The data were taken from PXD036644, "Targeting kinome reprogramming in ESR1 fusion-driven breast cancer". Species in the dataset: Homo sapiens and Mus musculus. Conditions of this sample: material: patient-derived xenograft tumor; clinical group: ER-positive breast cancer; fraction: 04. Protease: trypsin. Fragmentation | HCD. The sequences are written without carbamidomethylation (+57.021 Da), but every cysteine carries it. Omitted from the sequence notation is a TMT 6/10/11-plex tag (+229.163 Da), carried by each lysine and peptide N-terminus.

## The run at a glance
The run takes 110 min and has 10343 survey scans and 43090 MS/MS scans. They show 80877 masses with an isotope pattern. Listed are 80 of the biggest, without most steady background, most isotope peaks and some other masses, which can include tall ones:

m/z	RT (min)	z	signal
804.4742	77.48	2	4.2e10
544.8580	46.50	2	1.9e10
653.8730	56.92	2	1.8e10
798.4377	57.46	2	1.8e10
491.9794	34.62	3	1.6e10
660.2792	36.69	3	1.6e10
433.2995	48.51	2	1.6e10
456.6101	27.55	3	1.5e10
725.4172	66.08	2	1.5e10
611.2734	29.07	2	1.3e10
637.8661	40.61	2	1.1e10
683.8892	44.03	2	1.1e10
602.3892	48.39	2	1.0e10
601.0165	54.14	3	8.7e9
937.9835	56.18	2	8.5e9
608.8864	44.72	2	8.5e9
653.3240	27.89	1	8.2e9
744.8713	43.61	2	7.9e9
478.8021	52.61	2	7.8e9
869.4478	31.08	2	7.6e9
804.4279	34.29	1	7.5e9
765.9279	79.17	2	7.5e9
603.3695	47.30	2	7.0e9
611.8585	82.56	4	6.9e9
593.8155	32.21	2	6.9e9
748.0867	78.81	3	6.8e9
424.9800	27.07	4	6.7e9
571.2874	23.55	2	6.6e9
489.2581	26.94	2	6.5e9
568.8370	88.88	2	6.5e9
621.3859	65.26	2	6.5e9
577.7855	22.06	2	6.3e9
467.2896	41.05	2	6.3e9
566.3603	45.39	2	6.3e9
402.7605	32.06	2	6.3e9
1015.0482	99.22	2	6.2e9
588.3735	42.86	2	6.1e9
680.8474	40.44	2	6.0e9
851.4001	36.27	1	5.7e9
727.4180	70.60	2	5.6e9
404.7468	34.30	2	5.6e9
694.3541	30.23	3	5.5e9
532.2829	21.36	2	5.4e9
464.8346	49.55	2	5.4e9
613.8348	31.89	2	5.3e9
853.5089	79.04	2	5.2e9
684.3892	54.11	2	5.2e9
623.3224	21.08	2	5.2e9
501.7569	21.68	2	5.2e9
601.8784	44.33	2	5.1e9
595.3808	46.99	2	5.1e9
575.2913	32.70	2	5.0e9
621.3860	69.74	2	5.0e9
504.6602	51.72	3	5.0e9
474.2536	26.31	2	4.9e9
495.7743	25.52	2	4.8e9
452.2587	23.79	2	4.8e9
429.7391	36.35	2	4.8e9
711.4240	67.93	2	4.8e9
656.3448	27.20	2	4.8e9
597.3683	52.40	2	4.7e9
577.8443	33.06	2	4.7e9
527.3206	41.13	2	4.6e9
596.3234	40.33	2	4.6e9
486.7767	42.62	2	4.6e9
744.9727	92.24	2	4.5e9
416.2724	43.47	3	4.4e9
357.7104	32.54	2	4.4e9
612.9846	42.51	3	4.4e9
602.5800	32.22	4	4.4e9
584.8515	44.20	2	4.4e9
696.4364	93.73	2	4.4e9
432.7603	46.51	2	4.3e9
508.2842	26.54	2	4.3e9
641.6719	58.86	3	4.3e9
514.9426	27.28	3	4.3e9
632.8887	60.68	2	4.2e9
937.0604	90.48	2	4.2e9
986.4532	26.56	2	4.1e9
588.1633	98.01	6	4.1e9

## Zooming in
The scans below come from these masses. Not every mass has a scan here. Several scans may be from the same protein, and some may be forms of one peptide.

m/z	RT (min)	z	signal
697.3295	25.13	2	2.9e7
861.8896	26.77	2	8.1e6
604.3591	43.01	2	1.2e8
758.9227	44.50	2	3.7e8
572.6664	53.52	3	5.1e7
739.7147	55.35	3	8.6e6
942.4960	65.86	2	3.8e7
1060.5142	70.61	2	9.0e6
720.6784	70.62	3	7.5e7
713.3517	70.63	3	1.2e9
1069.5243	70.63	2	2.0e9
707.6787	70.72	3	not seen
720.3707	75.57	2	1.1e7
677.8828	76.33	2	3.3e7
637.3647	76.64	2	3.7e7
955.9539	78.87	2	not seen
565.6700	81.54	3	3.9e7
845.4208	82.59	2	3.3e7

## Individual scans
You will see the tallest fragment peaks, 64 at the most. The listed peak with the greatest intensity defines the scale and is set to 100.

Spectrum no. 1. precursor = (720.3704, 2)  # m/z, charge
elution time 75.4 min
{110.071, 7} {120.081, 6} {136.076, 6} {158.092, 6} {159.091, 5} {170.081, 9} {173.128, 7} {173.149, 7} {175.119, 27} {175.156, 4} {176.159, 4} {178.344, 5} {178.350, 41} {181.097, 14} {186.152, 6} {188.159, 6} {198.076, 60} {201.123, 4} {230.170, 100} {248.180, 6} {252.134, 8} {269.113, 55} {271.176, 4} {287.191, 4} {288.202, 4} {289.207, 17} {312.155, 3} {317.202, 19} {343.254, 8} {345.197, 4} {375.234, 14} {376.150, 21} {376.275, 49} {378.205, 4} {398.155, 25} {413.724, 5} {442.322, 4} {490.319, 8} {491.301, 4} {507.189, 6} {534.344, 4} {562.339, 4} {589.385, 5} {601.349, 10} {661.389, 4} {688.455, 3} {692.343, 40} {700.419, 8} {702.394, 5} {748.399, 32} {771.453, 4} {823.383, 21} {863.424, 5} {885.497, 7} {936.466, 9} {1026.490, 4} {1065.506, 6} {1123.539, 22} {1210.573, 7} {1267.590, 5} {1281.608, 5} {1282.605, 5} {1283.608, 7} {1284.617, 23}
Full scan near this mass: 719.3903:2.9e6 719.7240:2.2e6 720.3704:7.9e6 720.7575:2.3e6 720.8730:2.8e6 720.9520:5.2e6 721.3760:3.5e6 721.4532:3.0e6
Interpretation: SPYDMLESIR
Estimated probability: 0.99
Other possibilities: none close
From: Annexin A2 (ANXA2, P07355, Homo sapiens) (or a close relative)
Matched peaks:
{110.071, 7}(?) {120.081, 6}(?) {136.076, 6}(imm(Y)) {158.092, 6}(y1-NH3) {159.091, 5}(?) {170.081, 9}(?) {173.128, 7}(?) {173.149, 7}(?) {175.119, 27}(y1) {175.156, 4}(?) {176.159, 4}(?) {178.344, 5}(?) {178.350, 41}(?) {181.097, 14}(?) {186.152, 6}(?) {188.159, 6}(?) {198.076, 60}(?) {201.123, 4}(?) {230.170, 100}(tag ion) {248.180, 6}(?) {252.134, 8}(?) {269.113, 55}(?) {271.176, 4}(y2-NH3) {287.191, 4}(?) {288.202, 4}(y2) {289.207, 17}(a1) {312.155, 3}(?) {317.202, 19}(b1) {343.254, 8}(?) {345.197, 4}(?) {375.234, 14}(y3) {376.150, 21}(internal PYD) {376.275, 49}(?) {378.205, 4}(?) {398.155, 25}(?) {413.724, 5}(?) {442.322, 4}(?) {490.319, 8}(?) {491.301, 4}(?) {507.189, 6}(internal PYDM) {534.344, 4}(?) {562.339, 4}(?) {589.385, 5}(?) {601.349, 10}(?) {661.389, 4}(?) {688.455, 3}(?) {692.343, 40}(b4) {700.419, 8}(?) {702.394, 5}(?) {748.399, 32}(y6) {771.453, 4}(?) {823.383, 21}(b5) {863.424, 5}(y7) {885.497, 7}(?) {936.466, 9}(b6) {1026.490, 4}(y8) {1065.506, 6}(b7) {1123.539, 22}(y9) {1210.573, 7}(?) {1267.590, 5}(?) {1281.608, 5}(?) {1282.605, 5}(?) {1283.608, 7}(?) {1284.617, 23}(?)

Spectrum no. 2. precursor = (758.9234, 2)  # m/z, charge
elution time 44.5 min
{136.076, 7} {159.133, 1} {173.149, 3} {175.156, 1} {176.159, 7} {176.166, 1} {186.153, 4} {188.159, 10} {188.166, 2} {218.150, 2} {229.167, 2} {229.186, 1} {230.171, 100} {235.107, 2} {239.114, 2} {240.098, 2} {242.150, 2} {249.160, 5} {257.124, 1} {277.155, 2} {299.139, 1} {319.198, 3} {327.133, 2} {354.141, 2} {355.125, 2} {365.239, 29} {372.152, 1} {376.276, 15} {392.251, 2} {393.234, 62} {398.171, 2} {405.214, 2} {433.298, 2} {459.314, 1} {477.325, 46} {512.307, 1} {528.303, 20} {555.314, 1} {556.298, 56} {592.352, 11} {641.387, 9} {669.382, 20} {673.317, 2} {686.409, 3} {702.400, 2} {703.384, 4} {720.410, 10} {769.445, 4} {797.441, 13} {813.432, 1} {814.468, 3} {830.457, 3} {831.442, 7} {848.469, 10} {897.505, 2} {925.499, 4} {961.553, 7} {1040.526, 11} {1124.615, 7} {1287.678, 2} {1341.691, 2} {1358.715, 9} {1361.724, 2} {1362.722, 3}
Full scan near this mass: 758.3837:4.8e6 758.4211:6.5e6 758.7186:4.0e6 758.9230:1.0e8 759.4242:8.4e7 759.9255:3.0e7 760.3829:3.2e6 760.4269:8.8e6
Interpretation: YYIQQDTK
Estimated probability: 0.99
Other possibilities: none close
From: Annexin A2 (ANXA2, P07355, Homo sapiens) (or a close relative)
Matched peaks:
{136.076, 7}(imm(Y)) {159.133, 1}(?) {173.149, 3}(?) {175.156, 1}(?) {176.159, 7}(?) {176.166, 1}(?) {186.153, 4}(?) {188.159, 10}(?) {188.166, 2}(?) {218.150, 2}(?) {229.167, 2}(?) {229.186, 1}(?) {230.171, 100}(tag ion) {235.107, 2}(?) {239.114, 2}(?) {240.098, 2}(?) {242.150, 2}(internal IQ) {249.160, 5}(internal YI-CO) {257.124, 1}(internal QQ) {277.155, 2}(internal YI) {299.139, 1}(?) {319.198, 3}(?) {327.133, 2}(?) {354.141, 2}(?) {355.125, 2}(?) {365.239, 29}(a1) {372.152, 1}(internal QQD) {376.276, 15}(y1) {392.251, 2}(?) {393.234, 62}(b1) {398.171, 2}(?) {405.214, 2}(internal YIQ) {433.298, 2}(?) {459.314, 1}(y2-H2O) {477.325, 46}(y2) {512.307, 1}(?) {528.303, 20}(a2) {555.314, 1}(?) {556.298, 56}(b2) {592.352, 11}(y3) {641.387, 9}(a3) {669.382, 20}(b3) {673.317, 2}(?) {686.409, 3}(?) {702.400, 2}(y4-H2O) {703.384, 4}(y4-NH3) {720.410, 10}(y4) {769.445, 4}(a4) {797.441, 13}(b4) {813.432, 1}(?) {814.468, 3}(?) {830.457, 3}(y5-H2O) {831.442, 7}(y5-NH3) {848.469, 10}(y5) {897.505, 2}(a5) {925.499, 4}(b5) {961.553, 7}(y6) {1040.526, 11}(b6) {1124.615, 7}(y7) {1287.678, 2}(?) {1341.691, 2}(?) {1358.715, 9}(?) {1361.724, 2}(?) {1362.722, 3}(?)

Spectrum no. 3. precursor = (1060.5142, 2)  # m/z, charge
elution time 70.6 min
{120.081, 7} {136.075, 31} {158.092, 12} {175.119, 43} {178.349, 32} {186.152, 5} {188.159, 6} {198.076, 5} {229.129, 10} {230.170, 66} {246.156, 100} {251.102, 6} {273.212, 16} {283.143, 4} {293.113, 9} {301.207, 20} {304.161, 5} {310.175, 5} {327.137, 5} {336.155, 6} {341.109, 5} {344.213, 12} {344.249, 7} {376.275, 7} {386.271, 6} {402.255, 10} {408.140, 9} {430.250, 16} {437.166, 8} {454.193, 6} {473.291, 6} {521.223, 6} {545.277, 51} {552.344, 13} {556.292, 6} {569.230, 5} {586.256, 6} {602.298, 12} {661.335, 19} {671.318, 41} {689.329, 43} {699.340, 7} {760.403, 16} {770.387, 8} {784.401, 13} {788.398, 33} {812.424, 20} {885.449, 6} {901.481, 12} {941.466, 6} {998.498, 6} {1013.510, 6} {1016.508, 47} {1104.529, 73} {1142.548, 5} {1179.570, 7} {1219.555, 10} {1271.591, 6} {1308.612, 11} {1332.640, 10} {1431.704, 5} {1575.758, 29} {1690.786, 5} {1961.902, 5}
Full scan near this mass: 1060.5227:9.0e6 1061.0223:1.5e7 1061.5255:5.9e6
Interpretation: AEDGSVIDYELID(-h2o)QDAR
Estimated probability: 0.45
Other possibilities: AEDGSVIDYELIDQD(-h2o)AR - 0.45
These differ only in where the modification sits.
From: Annexin A2 (ANXA2, P07355, Homo sapiens)
Matched peaks for the leading candidate:
{120.081, 7}(?) {136.075, 31}(imm(Y)) {158.092, 12}(y1-NH3) {175.119, 43}(y1) {178.349, 32}(?) {186.152, 5}(?) {188.159, 6}(?) {198.076, 5}(?) {229.129, 10}(y2-NH3) {230.170, 66}(tag ion) {246.156, 100}(y2) {251.102, 6}(?) {273.212, 16}(a1) {283.143, 4}(?) {293.113, 9}(internal YE) {301.207, 20}(b1) {304.161, 5}(?) {310.175, 5}(?) {327.137, 5}(?) {336.155, 6}(?) {341.109, 5}(internal D(-h2o)QD) {344.213, 12}(?) {344.249, 7}(?) {376.275, 7}(?) {386.271, 6}(?) {402.255, 10}(a2) {408.140, 9}(internal DYE) {430.250, 16}(b2) {437.166, 8}(?) {454.193, 6}(internal ID(-h2o)QD) {473.291, 6}(?) {521.223, 6}(internal IDYE) {545.277, 51}(b3) {552.344, 13}(?) {556.292, 6}(?) {569.230, 5}(y5-NH3) {586.256, 6}(y5) {602.298, 12}(b4) {661.335, 19}(a5) {671.318, 41}(b5-H2O) {689.329, 43}(b5) {699.340, 7}(y6) {760.403, 16}(a6) {770.387, 8}(b6-H2O) {784.401, 13}(?) {788.398, 33}(b6) {812.424, 20}(y7) {885.449, 6}(?) {901.481, 12}(b7) {941.466, 6}(y8) {998.498, 6}(b8-H2O) {1013.510, 6}(?) {1016.508, 47}(b8) {1104.529, 73}(y9) {1142.548, 5}(?) {1179.570, 7}(b9) {1219.555, 10}(y10) {1271.591, 6}(?) {1308.612, 11}(b10) {1332.640, 10}(y11) {1431.704, 5}(y12) {1575.758, 29}(y14) {1690.786, 5}(y15) {1961.902, 5}(?)

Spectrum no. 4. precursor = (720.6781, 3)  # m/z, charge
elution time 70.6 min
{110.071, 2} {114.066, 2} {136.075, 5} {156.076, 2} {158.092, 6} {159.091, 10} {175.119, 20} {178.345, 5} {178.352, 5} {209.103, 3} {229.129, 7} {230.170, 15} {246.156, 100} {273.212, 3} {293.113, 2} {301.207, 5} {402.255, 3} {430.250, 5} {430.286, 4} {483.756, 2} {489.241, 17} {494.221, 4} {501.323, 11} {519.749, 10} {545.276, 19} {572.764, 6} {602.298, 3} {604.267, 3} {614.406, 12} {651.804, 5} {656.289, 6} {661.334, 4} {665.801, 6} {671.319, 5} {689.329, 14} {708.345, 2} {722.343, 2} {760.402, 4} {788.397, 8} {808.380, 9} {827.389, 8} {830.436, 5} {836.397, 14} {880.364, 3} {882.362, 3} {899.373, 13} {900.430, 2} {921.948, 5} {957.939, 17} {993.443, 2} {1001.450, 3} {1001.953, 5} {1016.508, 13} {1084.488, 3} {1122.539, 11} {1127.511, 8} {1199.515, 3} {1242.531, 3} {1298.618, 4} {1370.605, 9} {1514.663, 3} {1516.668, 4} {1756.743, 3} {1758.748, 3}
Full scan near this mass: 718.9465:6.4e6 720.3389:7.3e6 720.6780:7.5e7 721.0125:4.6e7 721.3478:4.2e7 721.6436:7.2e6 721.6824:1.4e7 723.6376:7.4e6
Interpretation: AEDGSVIDYELIDQDAR with a sodium ion in place of a proton (+21.982 Da); the site is not settled
Estimated probability: 0.90
Other possibilities: none close
From: Annexin A2 (ANXA2, P07355, Homo sapiens)
Matched peaks:
{110.071, 2}(?) {114.066, 2}(?) {136.075, 5}(imm(Y)) {156.076, 2}(?) {158.092, 6}(y1-NH3) {159.091, 10}(?) {175.119, 20}(y1) {178.345, 5}(?) {178.352, 5}(?) {209.103, 3}(?) {229.129, 7}(y2-NH3) {230.170, 15}(tag ion) {246.156, 100}(y2) {273.212, 3}(a1) {293.113, 2}(internal YE) {301.207, 5}(b1) {402.255, 3}(a2) {430.250, 5}(b2) {430.286, 4}(?) {483.756, 2}(?) {489.241, 17}(y4) {494.221, 4}(?) {501.323, 11}(?) {519.749, 10}(?) {545.276, 19}(b3) {572.764, 6}(?) {602.298, 3}(b4) {604.267, 3}(y5) {614.406, 12}(?) {651.804, 5}(?) {656.289, 6}(?) {661.334, 4}(a5) {665.801, 6}(?) {671.319, 5}(b5-H2O) {689.329, 14}(b5) {708.345, 2}(?) {722.343, 2}(?) {760.402, 4}(a6) {788.397, 8}(b6) {808.380, 9}(y14(2+)) {827.389, 8}(?) {830.436, 5}(y7) {836.397, 14}(?) {880.364, 3}(?) {882.362, 3}(?) {899.373, 13}(?) {900.430, 2}(?) {921.948, 5}(?) {957.939, 17}(?) {993.443, 2}(?) {1001.450, 3}(?) {1001.953, 5}(?) {1016.508, 13}(?) {1084.488, 3}(?) {1122.539, 11}(y9) {1127.511, 8}(?) {1199.515, 3}(?) {1242.531, 3}(y10-NH3) {1298.618, 4}(?) {1370.605, 9}(?) {1514.663, 3}(?) {1516.668, 4}(?) {1756.743, 3}(?) {1758.748, 3}(?)

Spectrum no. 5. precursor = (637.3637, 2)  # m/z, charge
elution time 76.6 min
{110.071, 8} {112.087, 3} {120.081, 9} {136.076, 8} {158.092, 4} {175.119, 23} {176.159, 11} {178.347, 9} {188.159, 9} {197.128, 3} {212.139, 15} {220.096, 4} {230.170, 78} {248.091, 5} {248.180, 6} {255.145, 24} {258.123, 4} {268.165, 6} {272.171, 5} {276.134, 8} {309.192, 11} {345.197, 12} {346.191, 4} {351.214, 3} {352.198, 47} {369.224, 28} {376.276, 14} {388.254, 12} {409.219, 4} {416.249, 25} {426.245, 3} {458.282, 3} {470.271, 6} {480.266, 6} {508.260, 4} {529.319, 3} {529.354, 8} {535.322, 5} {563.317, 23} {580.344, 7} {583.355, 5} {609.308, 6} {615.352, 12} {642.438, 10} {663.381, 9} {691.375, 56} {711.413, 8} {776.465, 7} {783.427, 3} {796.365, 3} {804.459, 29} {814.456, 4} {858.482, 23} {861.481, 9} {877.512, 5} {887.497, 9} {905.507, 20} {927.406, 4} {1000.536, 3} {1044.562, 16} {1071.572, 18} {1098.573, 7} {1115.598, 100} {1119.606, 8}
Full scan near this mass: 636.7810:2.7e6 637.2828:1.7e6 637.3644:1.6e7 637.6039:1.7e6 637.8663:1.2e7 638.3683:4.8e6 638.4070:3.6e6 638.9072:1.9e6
Interpretation: WFQLTPPR
Estimated probability: 0.99
Other possibilities: none close
From: Polyunsaturated fatty acid lipoxygenase ALOX15B (ALOX15B, O15296, Homo sapiens)
Matched peaks:
{110.071, 8}(?) {112.087, 3}(imm(R-NH3)) {120.081, 9}(imm(F)) {136.076, 8}(?) {158.092, 4}(y1-NH3) {175.119, 23}(y1) {176.159, 11}(?) {178.347, 9}(?) {188.159, 9}(?) {197.128, 3}(?) {212.139, 15}(?) {220.096, 4}(?) {230.170, 78}(tag ion) {248.091, 5}(?) {248.180, 6}(?) {255.145, 24}(y2-NH3) {258.123, 4}(?) {268.165, 6}(?) {272.171, 5}(y2) {276.134, 8}(internal FQ) {309.192, 11}(?) {345.197, 12}(?) {346.191, 4}(?) {351.214, 3}(y3-H2O) {352.198, 47}(y3-NH3) {369.224, 28}(y3) {376.276, 14}(?) {388.254, 12}(a1) {409.219, 4}(?) {416.249, 25}(b1) {426.245, 3}(?) {458.282, 3}(?) {470.271, 6}(y4) {480.266, 6}(?) {508.260, 4}(?) {529.319, 3}(?) {529.354, 8}(?) {535.322, 5}(a2) {563.317, 23}(b2) {580.344, 7}(?) {583.355, 5}(y5) {609.308, 6}(?) {615.352, 12}(?) {642.438, 10}(?) {663.381, 9}(a3) {691.375, 56}(b3) {711.413, 8}(y6) {776.465, 7}(a4) {783.427, 3}(?) {796.365, 3}(?) {804.459, 29}(b4) {814.456, 4}(?) {858.482, 23}(y7) {861.481, 9}(?) {877.512, 5}(a5) {887.497, 9}(b5-H2O) {905.507, 20}(b5) {927.406, 4}(?) {1000.536, 3}(?) {1044.562, 16}(?) {1071.572, 18}(?) {1098.573, 7}(?) {1115.598, 100}(?) {1119.606, 8}(?)

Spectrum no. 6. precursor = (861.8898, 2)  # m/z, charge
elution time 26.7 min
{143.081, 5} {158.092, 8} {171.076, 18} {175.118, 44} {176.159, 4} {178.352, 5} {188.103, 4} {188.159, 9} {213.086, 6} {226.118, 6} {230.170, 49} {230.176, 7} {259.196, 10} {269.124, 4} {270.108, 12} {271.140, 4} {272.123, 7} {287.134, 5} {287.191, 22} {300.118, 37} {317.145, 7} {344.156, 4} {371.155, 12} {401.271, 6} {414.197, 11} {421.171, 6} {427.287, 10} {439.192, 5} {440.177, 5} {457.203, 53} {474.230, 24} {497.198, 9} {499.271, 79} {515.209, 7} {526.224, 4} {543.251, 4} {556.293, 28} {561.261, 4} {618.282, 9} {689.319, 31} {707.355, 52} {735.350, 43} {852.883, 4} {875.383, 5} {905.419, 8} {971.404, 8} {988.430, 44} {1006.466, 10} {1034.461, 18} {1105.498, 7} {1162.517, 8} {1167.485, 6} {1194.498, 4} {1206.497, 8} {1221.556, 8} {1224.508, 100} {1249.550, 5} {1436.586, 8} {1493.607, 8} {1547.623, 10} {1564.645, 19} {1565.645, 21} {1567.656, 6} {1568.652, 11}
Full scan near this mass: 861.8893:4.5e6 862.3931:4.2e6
Interpretation: M(ox)EDRAGEQEQER
Estimated probability: 0.90
Other possibilities: none close
From: Transmembrane protein 253 (TMEM253, P0C7T8, Homo sapiens)
Matched peaks:
{143.081, 5}(?) {158.092, 8}(y1-NH3) {171.076, 18}(?) {175.118, 44}(y1) {176.159, 4}(?) {178.352, 5}(?) {188.103, 4}(?) {188.159, 9}(?) {213.086, 6}(?) {226.118, 6}(?) {230.170, 49}(tag ion) {230.176, 7}(?) {259.196, 10}(?) {269.124, 4}(?) {270.108, 12}(?) {271.140, 4}(?) {272.123, 7}(?) {287.134, 5}(y2-NH3) {287.191, 22}(?) {300.118, 37}(?) {317.145, 7}(?) {344.156, 4}(?) {371.155, 12}(?) {401.271, 6}(?) {414.197, 11}(?) {421.171, 6}(?) {427.287, 10}(?) {439.192, 5}(?) {440.177, 5}(?) {457.203, 53}(?) {474.230, 24}(?) {497.198, 9}(?) {499.271, 79}(?) {515.209, 7}(?) {526.224, 4}(?) {543.251, 4}(y4-H2O) {556.293, 28}(?) {561.261, 4}(y4) {618.282, 9}(?) {689.319, 31}(y5) {707.355, 52}(?) {735.350, 43}(?) {852.883, 4}(?) {875.383, 5}(y7) {905.419, 8}(?) {971.404, 8}(?) {988.430, 44}(?) {1006.466, 10}(?) {1034.461, 18}(?) {1105.498, 7}(?) {1162.517, 8}(?) {1167.485, 6}(?) {1194.498, 4}(?) {1206.497, 8}(?) {1221.556, 8}(?) {1224.508, 100}(?) {1249.550, 5}(?) {1436.586, 8}(?) {1493.607, 8}(?) {1547.623, 10}(?) {1564.645, 19}(?) {1565.645, 21}(?) {1567.656, 6}(?) {1568.652, 11}(?)

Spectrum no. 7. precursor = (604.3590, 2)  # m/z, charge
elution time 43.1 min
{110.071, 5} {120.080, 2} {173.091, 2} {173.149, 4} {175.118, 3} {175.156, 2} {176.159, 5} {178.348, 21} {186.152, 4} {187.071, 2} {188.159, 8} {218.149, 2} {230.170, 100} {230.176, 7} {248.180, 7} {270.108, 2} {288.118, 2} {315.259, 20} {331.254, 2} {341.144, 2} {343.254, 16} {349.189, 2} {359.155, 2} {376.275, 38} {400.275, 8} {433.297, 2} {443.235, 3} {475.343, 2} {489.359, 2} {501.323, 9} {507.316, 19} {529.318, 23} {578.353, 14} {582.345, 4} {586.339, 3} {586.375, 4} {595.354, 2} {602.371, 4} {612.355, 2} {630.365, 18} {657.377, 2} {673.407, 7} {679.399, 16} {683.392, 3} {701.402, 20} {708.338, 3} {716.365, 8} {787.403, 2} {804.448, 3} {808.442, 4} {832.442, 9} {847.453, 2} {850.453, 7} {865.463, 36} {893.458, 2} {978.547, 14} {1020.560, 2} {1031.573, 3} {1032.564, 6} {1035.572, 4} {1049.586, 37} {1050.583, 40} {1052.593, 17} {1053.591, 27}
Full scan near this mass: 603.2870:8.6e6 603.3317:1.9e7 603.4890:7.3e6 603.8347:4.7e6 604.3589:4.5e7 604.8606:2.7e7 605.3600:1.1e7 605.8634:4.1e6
Interpretation: IGETAMK
Estimated probability: 0.99
Other possibilities: none close
From: Exocyst complex component 6 (EXOC6, Q8TAG9, Homo sapiens) (or a close relative)
Matched peaks:
{110.071, 5}(?) {120.080, 2}(?) {173.091, 2}(?) {173.149, 4}(?) {175.118, 3}(?) {175.156, 2}(?) {176.159, 5}(?) {178.348, 21}(?) {186.152, 4}(?) {187.071, 2}(?) {188.159, 8}(?) {218.149, 2}(?) {230.170, 100}(tag ion) {230.176, 7}(?) {248.180, 7}(?) {270.108, 2}(internal GET-H2O) {288.118, 2}(internal GET) {315.259, 20}(a1) {331.254, 2}(?) {341.144, 2}(?) {343.254, 16}(b1) {349.189, 2}(?) {359.155, 2}(internal GETA) {376.275, 38}(y1) {400.275, 8}(b2) {433.297, 2}(?) {443.235, 3}(?) {475.343, 2}(?) {489.359, 2}(?) {501.323, 9}(a3) {507.316, 19}(y2) {529.318, 23}(b3) {578.353, 14}(y3) {582.345, 4}(?) {586.339, 3}(?) {586.375, 4}(?) {595.354, 2}(precursor-H2O(2+)) {602.371, 4}(a4) {612.355, 2}(b4-H2O) {630.365, 18}(b4) {657.377, 2}(?) {673.407, 7}(a5) {679.399, 16}(y4) {683.392, 3}(b5-H2O) {701.402, 20}(b5) {708.338, 3}(?) {716.365, 8}(?) {787.403, 2}(?) {804.448, 3}(a6) {808.442, 4}(y5) {832.442, 9}(b6) {847.453, 2}(y6-H2O) {850.453, 7}(?) {865.463, 36}(y6) {893.458, 2}(?) {978.547, 14}(?) {1020.560, 2}(?) {1031.573, 3}(?) {1032.564, 6}(?) {1035.572, 4}(?) {1049.586, 37}(?) {1050.583, 40}(?) {1052.593, 17}(?) {1053.591, 27}(?)

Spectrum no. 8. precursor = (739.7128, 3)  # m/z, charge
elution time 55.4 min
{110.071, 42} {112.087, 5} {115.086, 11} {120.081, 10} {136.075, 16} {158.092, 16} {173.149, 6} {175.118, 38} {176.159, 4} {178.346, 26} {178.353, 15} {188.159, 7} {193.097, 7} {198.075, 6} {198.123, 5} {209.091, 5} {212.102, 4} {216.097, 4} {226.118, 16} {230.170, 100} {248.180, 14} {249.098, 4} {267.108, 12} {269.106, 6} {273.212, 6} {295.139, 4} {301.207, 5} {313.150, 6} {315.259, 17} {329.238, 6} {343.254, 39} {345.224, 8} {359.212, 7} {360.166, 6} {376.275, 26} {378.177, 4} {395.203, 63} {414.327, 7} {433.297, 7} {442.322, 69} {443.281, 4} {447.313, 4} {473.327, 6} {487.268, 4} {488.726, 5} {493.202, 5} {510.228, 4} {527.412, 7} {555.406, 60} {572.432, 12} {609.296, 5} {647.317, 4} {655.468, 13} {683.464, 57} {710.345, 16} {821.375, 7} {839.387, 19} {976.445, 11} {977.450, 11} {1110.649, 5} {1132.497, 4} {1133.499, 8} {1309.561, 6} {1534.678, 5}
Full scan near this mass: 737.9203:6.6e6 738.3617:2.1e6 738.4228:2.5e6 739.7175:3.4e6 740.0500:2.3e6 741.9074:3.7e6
Interpretation: LVLQPQSN(deam)MHETVDGYR
Estimated probability: 0.65
Other possibilities: LVLQPQSNMHETVDGYR isolated at M+1 - 0.20
Deamidation and a 13C precursor both add about 1 Da.
From: Exocyst complex component 6 (EXOC6, Q8TAG9, Homo sapiens)
Matched peaks for the leading candidate:
{110.071, 42}(imm(H)) {112.087, 5}(imm(R-NH3)) {115.086, 11}(?) {120.081, 10}(?) {136.075, 16}(imm(Y)) {158.092, 16}(y1-NH3) {173.149, 6}(?) {175.118, 38}(y1) {176.159, 4}(?) {178.346, 26}(?) {178.353, 15}(?) {188.159, 7}(?) {193.097, 7}(?) {198.075, 6}(?) {198.123, 5}(internal QP-CO) {209.091, 5}(?) {212.102, 4}(?) {216.097, 4}(internal QS) {226.118, 16}(internal QP) {230.170, 100}(tag ion) {248.180, 14}(?) {249.098, 4}(internal HE-H2O) {267.108, 12}(internal HE) {269.106, 6}(internal MH) {273.212, 6}(?) {295.139, 4}(internal PQS-H2O) {301.207, 5}(?) {313.150, 6}(internal PQS) {315.259, 17}(a1) {329.238, 6}(?) {343.254, 39}(b1) {345.224, 8}(?) {359.212, 7}(?) {360.166, 6}(?) {376.275, 26}(?) {378.177, 4}(y3-NH3) {395.203, 63}(y3) {414.327, 7}(a2) {433.297, 7}(?) {442.322, 69}(b2) {443.281, 4}(?) {447.313, 4}(?) {473.327, 6}(?) {487.268, 4}(?) {488.726, 5}(y8(2+)) {493.202, 5}(y4-NH3) {510.228, 4}(y4) {527.412, 7}(a3) {555.406, 60}(b3) {572.432, 12}(?) {609.296, 5}(y5) {647.317, 4}(?) {655.468, 13}(a4) {683.464, 57}(b4) {710.345, 16}(y6) {821.375, 7}(y7-H2O) {839.387, 19}(y7) {976.445, 11}(y8) {977.450, 11}(y8+i) {1110.649, 5}(?) {1132.497, 4}(?) {1133.499, 8}(?) {1309.561, 6}(?) {1534.678, 5}(?)

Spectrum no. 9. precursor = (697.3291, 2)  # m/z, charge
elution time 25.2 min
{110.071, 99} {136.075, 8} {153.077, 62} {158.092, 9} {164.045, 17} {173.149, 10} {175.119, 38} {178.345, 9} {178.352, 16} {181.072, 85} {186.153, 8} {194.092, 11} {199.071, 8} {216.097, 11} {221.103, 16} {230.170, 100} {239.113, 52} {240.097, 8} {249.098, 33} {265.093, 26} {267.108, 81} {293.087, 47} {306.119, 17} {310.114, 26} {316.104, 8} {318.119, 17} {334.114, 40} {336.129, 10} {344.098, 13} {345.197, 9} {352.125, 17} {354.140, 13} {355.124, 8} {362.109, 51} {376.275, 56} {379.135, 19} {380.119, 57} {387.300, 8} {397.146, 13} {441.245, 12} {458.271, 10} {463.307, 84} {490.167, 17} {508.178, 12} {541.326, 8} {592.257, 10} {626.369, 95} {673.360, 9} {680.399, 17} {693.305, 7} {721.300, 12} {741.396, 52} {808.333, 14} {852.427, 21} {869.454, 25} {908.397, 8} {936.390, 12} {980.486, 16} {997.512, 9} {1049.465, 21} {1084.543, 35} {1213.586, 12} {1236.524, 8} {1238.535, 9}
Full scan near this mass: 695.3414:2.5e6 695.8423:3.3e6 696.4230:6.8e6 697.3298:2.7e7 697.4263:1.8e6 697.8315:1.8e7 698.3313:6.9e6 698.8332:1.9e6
Interpretation: DSCESQPSVR
Estimated probability: 0.90
Other possibilities: none close
From: Isoform 2 of HBS1-like protein (HBS1L, Q9Y450-2, Homo sapiens)
Matched peaks:
{110.071, 99}(?) {136.075, 8}(?) {153.077, 62}(?) {158.092, 9}(y1-NH3) {164.045, 17}(?) {173.149, 10}(?) {175.119, 38}(y1) {178.345, 9}(?) {178.352, 16}(?) {181.072, 85}(?) {186.153, 8}(?) {194.092, 11}(?) {199.071, 8}(?) {216.097, 11}(?) {221.103, 16}(?) {230.170, 100}(tag ion) {239.113, 52}(?) {240.097, 8}(?) {249.098, 33}(?) {265.093, 26}(?) {267.108, 81}(?) {293.087, 47}(?) {306.119, 17}(?) {310.114, 26}(?) {316.104, 8}(?) {318.119, 17}(?) {334.114, 40}(?) {336.129, 10}(?) {344.098, 13}(?) {345.197, 9}(b1) {352.125, 17}(?) {354.140, 13}(?) {355.124, 8}(?) {362.109, 51}(?) {376.275, 56}(?) {379.135, 19}(?) {380.119, 57}(?) {387.300, 8}(?) {397.146, 13}(?) {441.245, 12}(y4-NH3) {458.271, 10}(y4) {463.307, 84}(?) {490.167, 17}(?) {508.178, 12}(?) {541.326, 8}(?) {592.257, 10}(b3) {626.369, 95}(?) {673.360, 9}(y6) {680.399, 17}(?) {693.305, 7}(a4) {721.300, 12}(b4) {741.396, 52}(?) {808.333, 14}(b5) {852.427, 21}(?) {869.454, 25}(?) {908.397, 8}(a6) {936.390, 12}(b6) {980.486, 16}(?) {997.512, 9}(?) {1049.465, 21}(y9) {1084.543, 35}(?) {1213.586, 12}(?) {1236.524, 8}(?) {1238.535, 9}(?)

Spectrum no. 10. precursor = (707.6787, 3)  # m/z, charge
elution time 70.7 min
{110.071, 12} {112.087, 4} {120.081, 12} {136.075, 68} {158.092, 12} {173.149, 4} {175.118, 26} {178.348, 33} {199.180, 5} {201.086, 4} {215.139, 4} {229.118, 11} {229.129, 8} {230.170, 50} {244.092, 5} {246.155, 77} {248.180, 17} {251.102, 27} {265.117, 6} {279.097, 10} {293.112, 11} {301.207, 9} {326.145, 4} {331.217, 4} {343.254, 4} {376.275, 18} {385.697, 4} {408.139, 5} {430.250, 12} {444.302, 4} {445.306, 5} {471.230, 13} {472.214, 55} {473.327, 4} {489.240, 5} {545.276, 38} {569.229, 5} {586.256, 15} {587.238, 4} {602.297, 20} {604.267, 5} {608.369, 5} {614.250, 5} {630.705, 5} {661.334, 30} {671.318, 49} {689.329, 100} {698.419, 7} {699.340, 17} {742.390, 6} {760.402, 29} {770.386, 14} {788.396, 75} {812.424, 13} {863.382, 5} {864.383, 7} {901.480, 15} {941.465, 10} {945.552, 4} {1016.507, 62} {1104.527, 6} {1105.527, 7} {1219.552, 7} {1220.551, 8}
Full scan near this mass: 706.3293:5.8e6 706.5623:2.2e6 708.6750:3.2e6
Interpretation: none found

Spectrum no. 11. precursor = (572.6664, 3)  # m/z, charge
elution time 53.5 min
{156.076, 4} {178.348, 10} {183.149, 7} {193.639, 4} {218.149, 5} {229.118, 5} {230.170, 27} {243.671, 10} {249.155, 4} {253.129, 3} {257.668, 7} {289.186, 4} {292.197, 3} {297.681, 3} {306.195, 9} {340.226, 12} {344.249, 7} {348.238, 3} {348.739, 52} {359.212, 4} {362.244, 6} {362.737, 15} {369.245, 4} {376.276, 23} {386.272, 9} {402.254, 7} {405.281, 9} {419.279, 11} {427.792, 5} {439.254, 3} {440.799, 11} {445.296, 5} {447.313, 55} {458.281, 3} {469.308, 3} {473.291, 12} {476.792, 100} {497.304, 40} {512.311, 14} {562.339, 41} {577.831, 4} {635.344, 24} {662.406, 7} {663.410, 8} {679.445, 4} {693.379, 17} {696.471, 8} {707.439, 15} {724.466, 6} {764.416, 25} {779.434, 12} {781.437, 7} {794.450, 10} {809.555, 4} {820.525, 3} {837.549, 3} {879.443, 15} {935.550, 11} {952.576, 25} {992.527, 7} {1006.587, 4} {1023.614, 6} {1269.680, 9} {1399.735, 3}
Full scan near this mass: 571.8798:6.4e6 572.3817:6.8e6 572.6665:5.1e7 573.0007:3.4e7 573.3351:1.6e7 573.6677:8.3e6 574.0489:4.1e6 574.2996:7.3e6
Interpretation: RQPILDAMDAK
Estimated probability: 0.99
Other possibilities: none close
From: Serine/threonine-protein kinase 3 (STK3, Q13188, Homo sapiens)
Matched peaks:
{156.076, 4}(?) {178.348, 10}(?) {183.149, 7}(?) {193.639, 4}(b1(2+)) {218.149, 5}(?) {229.118, 5}(internal LD) {230.170, 27}(tag ion) {243.671, 10}(?) {249.155, 4}(b2-NH3(2+)) {253.129, 3}(?) {257.668, 7}(b2(2+)) {289.186, 4}(?) {292.197, 3}(?) {297.681, 3}(b3-NH3(2+)) {306.195, 9}(b3(2+)) {340.226, 12}(?) {344.249, 7}(?) {348.238, 3}(?) {348.739, 52}(?) {359.212, 4}(?) {362.244, 6}(?) {362.737, 15}(b4(2+)) {369.245, 4}(?) {376.276, 23}(y1) {386.272, 9}(b1) {402.254, 7}(?) {405.281, 9}(?) {419.279, 11}(b5(2+)) {427.792, 5}(?) {439.254, 3}(internal PILD) {440.799, 11}(?) {445.296, 5}(?) {447.313, 55}(y2) {458.281, 3}(?) {469.308, 3}(?) {473.291, 12}(?) {476.792, 100}(b6(2+)) {497.304, 40}(b2-NH3) {512.311, 14}(b7(2+)) {562.339, 41}(y3) {577.831, 4}(b8(2+)) {635.344, 24}(b9(2+)) {662.406, 7}(?) {663.410, 8}(?) {679.445, 4}(?) {693.379, 17}(y4) {696.471, 8}(a4) {707.439, 15}(b4-NH3) {724.466, 6}(b4) {764.416, 25}(y5) {779.434, 12}(?) {781.437, 7}(?) {794.450, 10}(?) {809.555, 4}(a5) {820.525, 3}(b5-NH3) {837.549, 3}(b5) {879.443, 15}(y6) {935.550, 11}(b6-NH3) {952.576, 25}(b6) {992.527, 7}(y7) {1006.587, 4}(b7-NH3) {1023.614, 6}(b7) {1269.680, 9}(b9) {1399.735, 3}(?)

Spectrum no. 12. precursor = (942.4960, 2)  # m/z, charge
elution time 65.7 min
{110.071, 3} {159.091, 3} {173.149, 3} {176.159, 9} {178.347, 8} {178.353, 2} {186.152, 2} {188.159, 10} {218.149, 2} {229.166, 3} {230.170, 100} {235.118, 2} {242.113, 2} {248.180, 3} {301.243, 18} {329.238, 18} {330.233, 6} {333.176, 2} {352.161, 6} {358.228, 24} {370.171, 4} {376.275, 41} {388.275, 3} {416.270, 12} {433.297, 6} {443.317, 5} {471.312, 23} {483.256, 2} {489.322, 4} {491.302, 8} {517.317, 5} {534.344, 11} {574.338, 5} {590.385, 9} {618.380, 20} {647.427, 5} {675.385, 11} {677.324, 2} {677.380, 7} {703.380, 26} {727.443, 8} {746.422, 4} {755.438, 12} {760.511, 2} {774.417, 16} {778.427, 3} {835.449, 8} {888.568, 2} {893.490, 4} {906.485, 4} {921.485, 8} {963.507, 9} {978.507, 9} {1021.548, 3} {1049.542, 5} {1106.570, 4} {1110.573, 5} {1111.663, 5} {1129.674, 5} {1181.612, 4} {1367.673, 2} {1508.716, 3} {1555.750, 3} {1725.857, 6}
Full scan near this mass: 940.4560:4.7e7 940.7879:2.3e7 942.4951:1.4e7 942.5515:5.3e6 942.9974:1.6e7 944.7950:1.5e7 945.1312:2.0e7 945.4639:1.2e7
Interpretation: VSTGEAFGAGTWDK
Estimated probability: 0.99
Other possibilities: none close
From: Polyunsaturated fatty acid lipoxygenase ALOX15B (ALOX15B, O15296, Homo sapiens)
Matched peaks:
{110.071, 3}(?) {159.091, 3}(imm(W)) {173.149, 3}(?) {176.159, 9}(?) {178.347, 8}(?) {178.353, 2}(?) {186.152, 2}(?) {188.159, 10}(?) {218.149, 2}(?) {229.166, 3}(?) {230.170, 100}(tag ion) {235.118, 2}(?) {242.113, 2}(?) {248.180, 3}(?) {301.243, 18}(a1) {329.238, 18}(b1) {330.233, 6}(?) {333.176, 2}(?) {352.161, 6}(?) {358.228, 24}(?) {370.171, 4}(?) {376.275, 41}(y1) {388.275, 3}(a2) {416.270, 12}(b2) {433.297, 6}(?) {443.317, 5}(?) {471.312, 23}(?) {483.256, 2}(?) {489.322, 4}(a3) {491.302, 8}(y2) {517.317, 5}(b3) {534.344, 11}(?) {574.338, 5}(b4) {590.385, 9}(?) {618.380, 20}(?) {647.427, 5}(?) {675.385, 11}(a5) {677.324, 2}(?) {677.380, 7}(y3) {703.380, 26}(b5) {727.443, 8}(?) {746.422, 4}(a6) {755.438, 12}(?) {760.511, 2}(?) {774.417, 16}(b6) {778.427, 3}(y4) {835.449, 8}(y5) {888.568, 2}(?) {893.490, 4}(a7) {906.485, 4}(y6) {921.485, 8}(b7) {963.507, 9}(y7) {978.507, 9}(b8) {1021.548, 3}(a9) {1049.542, 5}(b9) {1106.570, 4}(b10) {1110.573, 5}(y8) {1111.663, 5}(?) {1129.674, 5}(?) {1181.612, 4}(y9) {1367.673, 2}(y11) {1508.716, 3}(b13) {1555.750, 3}(y13) {1725.857, 6}(?)

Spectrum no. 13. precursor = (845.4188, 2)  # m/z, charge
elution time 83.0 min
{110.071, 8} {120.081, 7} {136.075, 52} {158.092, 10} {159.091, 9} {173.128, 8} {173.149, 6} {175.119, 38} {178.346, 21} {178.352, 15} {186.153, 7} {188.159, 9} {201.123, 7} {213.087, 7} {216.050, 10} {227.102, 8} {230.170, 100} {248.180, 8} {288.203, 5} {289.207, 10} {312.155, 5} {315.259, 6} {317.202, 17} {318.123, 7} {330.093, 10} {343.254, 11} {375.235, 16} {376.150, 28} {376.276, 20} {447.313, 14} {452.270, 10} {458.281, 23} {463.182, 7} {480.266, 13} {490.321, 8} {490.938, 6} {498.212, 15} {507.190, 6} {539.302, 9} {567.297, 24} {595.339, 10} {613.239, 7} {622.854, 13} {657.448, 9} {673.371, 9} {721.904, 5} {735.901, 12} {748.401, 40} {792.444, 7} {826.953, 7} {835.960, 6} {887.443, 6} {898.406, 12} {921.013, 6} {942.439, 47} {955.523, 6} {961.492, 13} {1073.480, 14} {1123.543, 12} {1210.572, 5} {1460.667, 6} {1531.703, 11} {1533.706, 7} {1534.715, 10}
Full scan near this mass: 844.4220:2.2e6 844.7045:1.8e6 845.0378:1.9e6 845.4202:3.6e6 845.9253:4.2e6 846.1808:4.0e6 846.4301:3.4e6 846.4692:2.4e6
Compared with scan 1, the neutral mass is about 250.10 Da heavier. Shared peaks include scan 1's b1, y1, y2, y3, y6 and y9. Shifted by that mass: that scan's b4 to 942.44 (b6 here), b5 to 1073.48 (b7 here).
Interpretation: SYSPYDMLESIR
Estimated probability: 0.99
Other possibilities: none close
From: Annexin A2 (ANXA2, P07355, Homo sapiens) (or a close relative)
Matched peaks:
{110.071, 8}(?) {120.081, 7}(?) {136.075, 52}(imm(Y)) {158.092, 10}(y1-NH3) {159.091, 9}(?) {173.128, 8}(?) {173.149, 6}(?) {175.119, 38}(y1) {178.346, 21}(?) {178.352, 15}(?) {186.153, 7}(?) {188.159, 9}(?) {201.123, 7}(?) {213.087, 7}(?) {216.050, 10}(?) {227.102, 8}(?) {230.170, 100}(tag ion) {248.180, 8}(?) {288.203, 5}(y2) {289.207, 10}(a1) {312.155, 5}(?) {315.259, 6}(?) {317.202, 17}(b1) {318.123, 7}(?) {330.093, 10}(?) {343.254, 11}(?) {375.235, 16}(y3) {376.150, 28}(internal PYD) {376.276, 20}(?) {447.313, 14}(?) {452.270, 10}(a2) {458.281, 23}(?) {463.182, 7}(internal SPYD) {480.266, 13}(b2) {490.321, 8}(?) {490.938, 6}(?) {498.212, 15}(?) {507.190, 6}(internal PYDM) {539.302, 9}(a3) {567.297, 24}(b3) {595.339, 10}(?) {613.239, 7}(?) {622.854, 13}(?) {657.448, 9}(?) {673.371, 9}(?) {721.904, 5}(?) {735.901, 12}(?) {748.401, 40}(y6) {792.444, 7}(?) {826.953, 7}(?) {835.960, 6}(?) {887.443, 6}(?) {898.406, 12}(?) {921.013, 6}(?) {942.439, 47}(b6) {955.523, 6}(?) {961.492, 13}(?) {1073.480, 14}(b7) {1123.543, 12}(y9) {1210.572, 5}(y10) {1460.667, 6}(?) {1531.703, 11}(?) {1533.706, 7}(?) {1534.715, 10}(?)
Looks chimeric with: LDHYEKPELSLGSYEYVATLDYCR (4+), giving b2 458.28, y3 498.21, b3 595.34, y4 613.24, b5 887.44, y7 898.41

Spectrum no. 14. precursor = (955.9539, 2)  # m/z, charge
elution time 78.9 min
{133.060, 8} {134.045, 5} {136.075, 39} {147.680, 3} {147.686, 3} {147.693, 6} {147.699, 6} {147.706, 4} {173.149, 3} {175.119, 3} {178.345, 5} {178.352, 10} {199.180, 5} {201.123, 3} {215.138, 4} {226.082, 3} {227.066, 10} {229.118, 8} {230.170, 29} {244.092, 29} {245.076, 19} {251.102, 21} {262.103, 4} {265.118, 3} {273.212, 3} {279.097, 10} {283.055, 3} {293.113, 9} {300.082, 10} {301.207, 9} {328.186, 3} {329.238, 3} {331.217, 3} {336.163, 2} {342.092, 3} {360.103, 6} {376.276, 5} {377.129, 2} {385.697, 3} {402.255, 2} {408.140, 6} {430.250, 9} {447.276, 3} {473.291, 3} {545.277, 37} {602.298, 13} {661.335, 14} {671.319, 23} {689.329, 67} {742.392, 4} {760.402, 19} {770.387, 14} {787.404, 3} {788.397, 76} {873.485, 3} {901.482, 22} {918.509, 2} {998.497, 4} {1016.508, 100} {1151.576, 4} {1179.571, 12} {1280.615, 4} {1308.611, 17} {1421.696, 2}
Relative to scan 4, the neutral mass is about 249.12 Da lighter. The peaks in common include scan 4's b1, b2, b3, b4, b5 and b6.
Interpretation: AEDGSVIDYELIDQD
Estimated probability: 0.99
Other possibilities: none close
From: Annexin A2 (ANXA2, P07355, Homo sapiens) (or a close relative)
Matched peaks:
{133.060, 8}(?) {134.045, 5}(y1) {136.075, 39}(imm(Y)) {147.680, 3}(?) {147.686, 3}(?) {147.693, 6}(?) {147.699, 6}(?) {147.706, 4}(?) {173.149, 3}(?) {175.119, 3}(?) {178.345, 5}(?) {178.352, 10}(?) {199.180, 5}(?) {201.123, 3}(internal ID-CO) {215.138, 4}(?) {226.082, 3}(?) {227.066, 10}(?) {229.118, 8}(internal ID) {230.170, 29}(tag ion) {244.092, 29}(y2-H2O) {245.076, 19}(y2-NH3) {251.102, 21}(internal DY-CO) {262.103, 4}(y2) {265.118, 3}(internal YE-CO) {273.212, 3}(a1) {279.097, 10}(internal DY) {283.055, 3}(?) {293.113, 9}(internal YE) {300.082, 10}(?) {301.207, 9}(b1) {328.186, 3}(internal VID) {329.238, 3}(?) {331.217, 3}(?) {336.163, 2}(?) {342.092, 3}(?) {360.103, 6}(y3-NH3) {376.276, 5}(?) {377.129, 2}(y3) {385.697, 3}(?) {402.255, 2}(a2) {408.140, 6}(internal DYE) {430.250, 9}(b2) {447.276, 3}(?) {473.291, 3}(?) {545.277, 37}(b3) {602.298, 13}(b4) {661.335, 14}(a5) {671.319, 23}(b5-H2O) {689.329, 67}(b5) {742.392, 4}(?) {760.402, 19}(a6) {770.387, 14}(b6-H2O) {787.404, 3}(?) {788.397, 76}(b6) {873.485, 3}(a7) {901.482, 22}(b7) {918.509, 2}(?) {998.497, 4}(b8-H2O) {1016.508, 100}(b8) {1151.576, 4}(a9) {1179.571, 12}(b9) {1280.615, 4}(a10) {1308.611, 17}(b10) {1421.696, 2}(b11)

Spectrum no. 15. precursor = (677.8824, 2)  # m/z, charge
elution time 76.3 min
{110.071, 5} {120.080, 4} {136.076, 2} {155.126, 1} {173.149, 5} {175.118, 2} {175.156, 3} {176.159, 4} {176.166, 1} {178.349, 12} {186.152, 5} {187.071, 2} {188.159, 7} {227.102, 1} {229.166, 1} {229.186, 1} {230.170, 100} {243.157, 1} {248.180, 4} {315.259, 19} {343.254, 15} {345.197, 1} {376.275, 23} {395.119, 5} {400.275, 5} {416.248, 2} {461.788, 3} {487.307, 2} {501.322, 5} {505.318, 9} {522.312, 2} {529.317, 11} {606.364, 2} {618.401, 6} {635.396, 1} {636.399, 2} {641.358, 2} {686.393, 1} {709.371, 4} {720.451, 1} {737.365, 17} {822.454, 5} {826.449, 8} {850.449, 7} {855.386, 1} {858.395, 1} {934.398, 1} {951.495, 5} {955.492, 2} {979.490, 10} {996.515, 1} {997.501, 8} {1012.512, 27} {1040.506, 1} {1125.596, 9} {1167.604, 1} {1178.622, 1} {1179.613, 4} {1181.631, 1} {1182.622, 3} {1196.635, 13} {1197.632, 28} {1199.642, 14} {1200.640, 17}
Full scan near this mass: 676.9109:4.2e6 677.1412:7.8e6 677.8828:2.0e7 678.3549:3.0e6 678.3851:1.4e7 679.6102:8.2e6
Interpretation: no confident match

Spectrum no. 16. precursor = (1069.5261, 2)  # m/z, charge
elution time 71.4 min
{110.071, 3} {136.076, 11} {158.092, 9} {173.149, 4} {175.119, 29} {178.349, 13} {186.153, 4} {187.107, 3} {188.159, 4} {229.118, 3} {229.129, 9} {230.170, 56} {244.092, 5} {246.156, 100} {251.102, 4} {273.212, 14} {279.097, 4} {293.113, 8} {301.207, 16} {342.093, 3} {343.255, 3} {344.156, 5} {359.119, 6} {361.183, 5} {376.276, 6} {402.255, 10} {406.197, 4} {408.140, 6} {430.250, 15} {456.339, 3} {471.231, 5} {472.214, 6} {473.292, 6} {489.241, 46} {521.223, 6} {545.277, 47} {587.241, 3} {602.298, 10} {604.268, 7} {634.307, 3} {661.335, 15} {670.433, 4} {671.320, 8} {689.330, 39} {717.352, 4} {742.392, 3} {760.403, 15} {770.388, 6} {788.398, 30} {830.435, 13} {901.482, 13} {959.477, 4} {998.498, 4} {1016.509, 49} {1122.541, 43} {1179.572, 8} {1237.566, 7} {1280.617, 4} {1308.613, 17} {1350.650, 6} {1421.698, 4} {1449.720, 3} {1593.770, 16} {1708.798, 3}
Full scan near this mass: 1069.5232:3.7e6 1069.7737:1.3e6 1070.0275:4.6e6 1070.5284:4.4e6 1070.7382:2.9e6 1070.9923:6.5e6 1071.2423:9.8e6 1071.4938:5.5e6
Relative to scan 4, the neutral mass is about 21.97 Da lighter. Shared peaks include scan 4's b5, b6, y1, y2, y4, y5, y7 and y9.
Interpretation: AEDGSVIDYELIDQDAR
Estimated probability: 0.99
Other possibilities: none close
From: Annexin A2 (ANXA2, P07355, Homo sapiens)
Matched peaks:
{110.071, 3}(?) {136.076, 11}(imm(Y)) {158.092, 9}(y1-NH3) {173.149, 4}(?) {175.119, 29}(y1) {178.349, 13}(?) {186.153, 4}(?) {187.107, 3}(internal SV) {188.159, 4}(?) {229.118, 3}(internal ID) {229.129, 9}(y2-NH3) {230.170, 56}(tag ion) {244.092, 5}(internal DQ) {246.156, 100}(y2) {251.102, 4}(internal DY-CO) {273.212, 14}(a1) {279.097, 4}(internal DY) {293.113, 8}(internal YE) {301.207, 16}(b1) {342.093, 3}(?) {343.255, 3}(?) {344.156, 5}(y3-NH3) {359.119, 6}(internal DQD) {361.183, 5}(y3) {376.276, 6}(?) {402.255, 10}(a2) {406.197, 4}(internal YEL) {408.140, 6}(internal DYE) {430.250, 15}(b2) {456.339, 3}(?) {471.231, 5}(y4-H2O) {472.214, 6}(y4-NH3) {473.292, 6}(?) {489.241, 46}(y4) {521.223, 6}(internal IDYE) {545.277, 47}(b3) {587.241, 3}(y5-NH3) {602.298, 10}(b4) {604.268, 7}(y5) {634.307, 3}(?) {661.335, 15}(a5) {670.433, 4}(?) {671.320, 8}(b5-H2O) {689.330, 39}(b5) {717.352, 4}(y6) {742.392, 3}(?) {760.403, 15}(a6) {770.388, 6}(b6-H2O) {788.398, 30}(b6) {830.435, 13}(y7) {901.482, 13}(b7) {959.477, 4}(y8) {998.498, 4}(b8-H2O) {1016.509, 49}(b8) {1122.541, 43}(y9) {1179.572, 8}(b9) {1237.566, 7}(y10) {1280.617, 4}(a10) {1308.613, 17}(b10) {1350.650, 6}(y11) {1421.698, 4}(b11) {1449.720, 3}(y12) {1593.770, 16}(y14) {1708.798, 3}(y15)

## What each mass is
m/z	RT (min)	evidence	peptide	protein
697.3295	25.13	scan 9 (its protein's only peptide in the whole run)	DSCESQPSVR	HBS1L (rests on one peptide)
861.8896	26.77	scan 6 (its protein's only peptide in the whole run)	M(ox)EDRAGEQEQER	TMEM253 (rests on one peptide)
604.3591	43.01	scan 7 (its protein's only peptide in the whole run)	IGETAMK	EXOC6 (or a close relative) (rests on one peptide)
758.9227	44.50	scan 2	YYIQQDTK	ANXA2 (or a close relative)
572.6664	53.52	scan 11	RQPILDAMDAK	STK3
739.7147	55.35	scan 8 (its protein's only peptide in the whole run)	LVLQPQSN(deam)MHETVDGYR (uncertain)	EXOC6 (rests on one peptide)
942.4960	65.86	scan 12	VSTGEAFGAGTWDK	ALOX15B
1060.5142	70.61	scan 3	AEDGSVIDYELID(-h2o)QDAR (site uncertain)	ANXA2
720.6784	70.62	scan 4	AEDGSVIDYELIDQDAR, carrying a sodium ion in place of a proton (+21.982 Da) at an undetermined site	ANXA2
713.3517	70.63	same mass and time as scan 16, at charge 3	AEDGSVIDYELIDQDAR	ANXA2
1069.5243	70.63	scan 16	AEDGSVIDYELIDQDAR	ANXA2
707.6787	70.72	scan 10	unlabelled	-
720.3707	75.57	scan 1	SPYDMLESIR	ANXA2 (or a close relative)
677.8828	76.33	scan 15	unlabelled	-
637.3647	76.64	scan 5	WFQLTPPR	ALOX15B
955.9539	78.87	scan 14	AEDGSVIDYELIDQD	ANXA2 (or a close relative)
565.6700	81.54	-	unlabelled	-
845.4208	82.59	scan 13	SYSPYDMLESIR	ANXA2 (or a close relative)

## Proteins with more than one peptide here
- Scans 1, 2, 3, 4, 13, 14 and 16: 5 peptides of Annexin A2 (ANXA2, P07355, Homo sapiens). These scans cover residues 180-196, 234-245 and 317-324 of its 339 residues. 4 of the peptides could also come from a close relative.
- Scans 5 and 12: 2 peptides of Polyunsaturated fatty acid lipoxygenase ALOX15B (ALOX15B, O15296, Homo sapiens). These scans cover residues 8-21 and 91-98 of its 676 residues.
- Scans 7 and 8: 2 peptides of Exocyst complex component 6 (EXOC6, Q8TAG9, Homo sapiens). These scans cover residues 214-220 and 316-332 of its 804 residues. 1 of the peptides could also come from a close relative.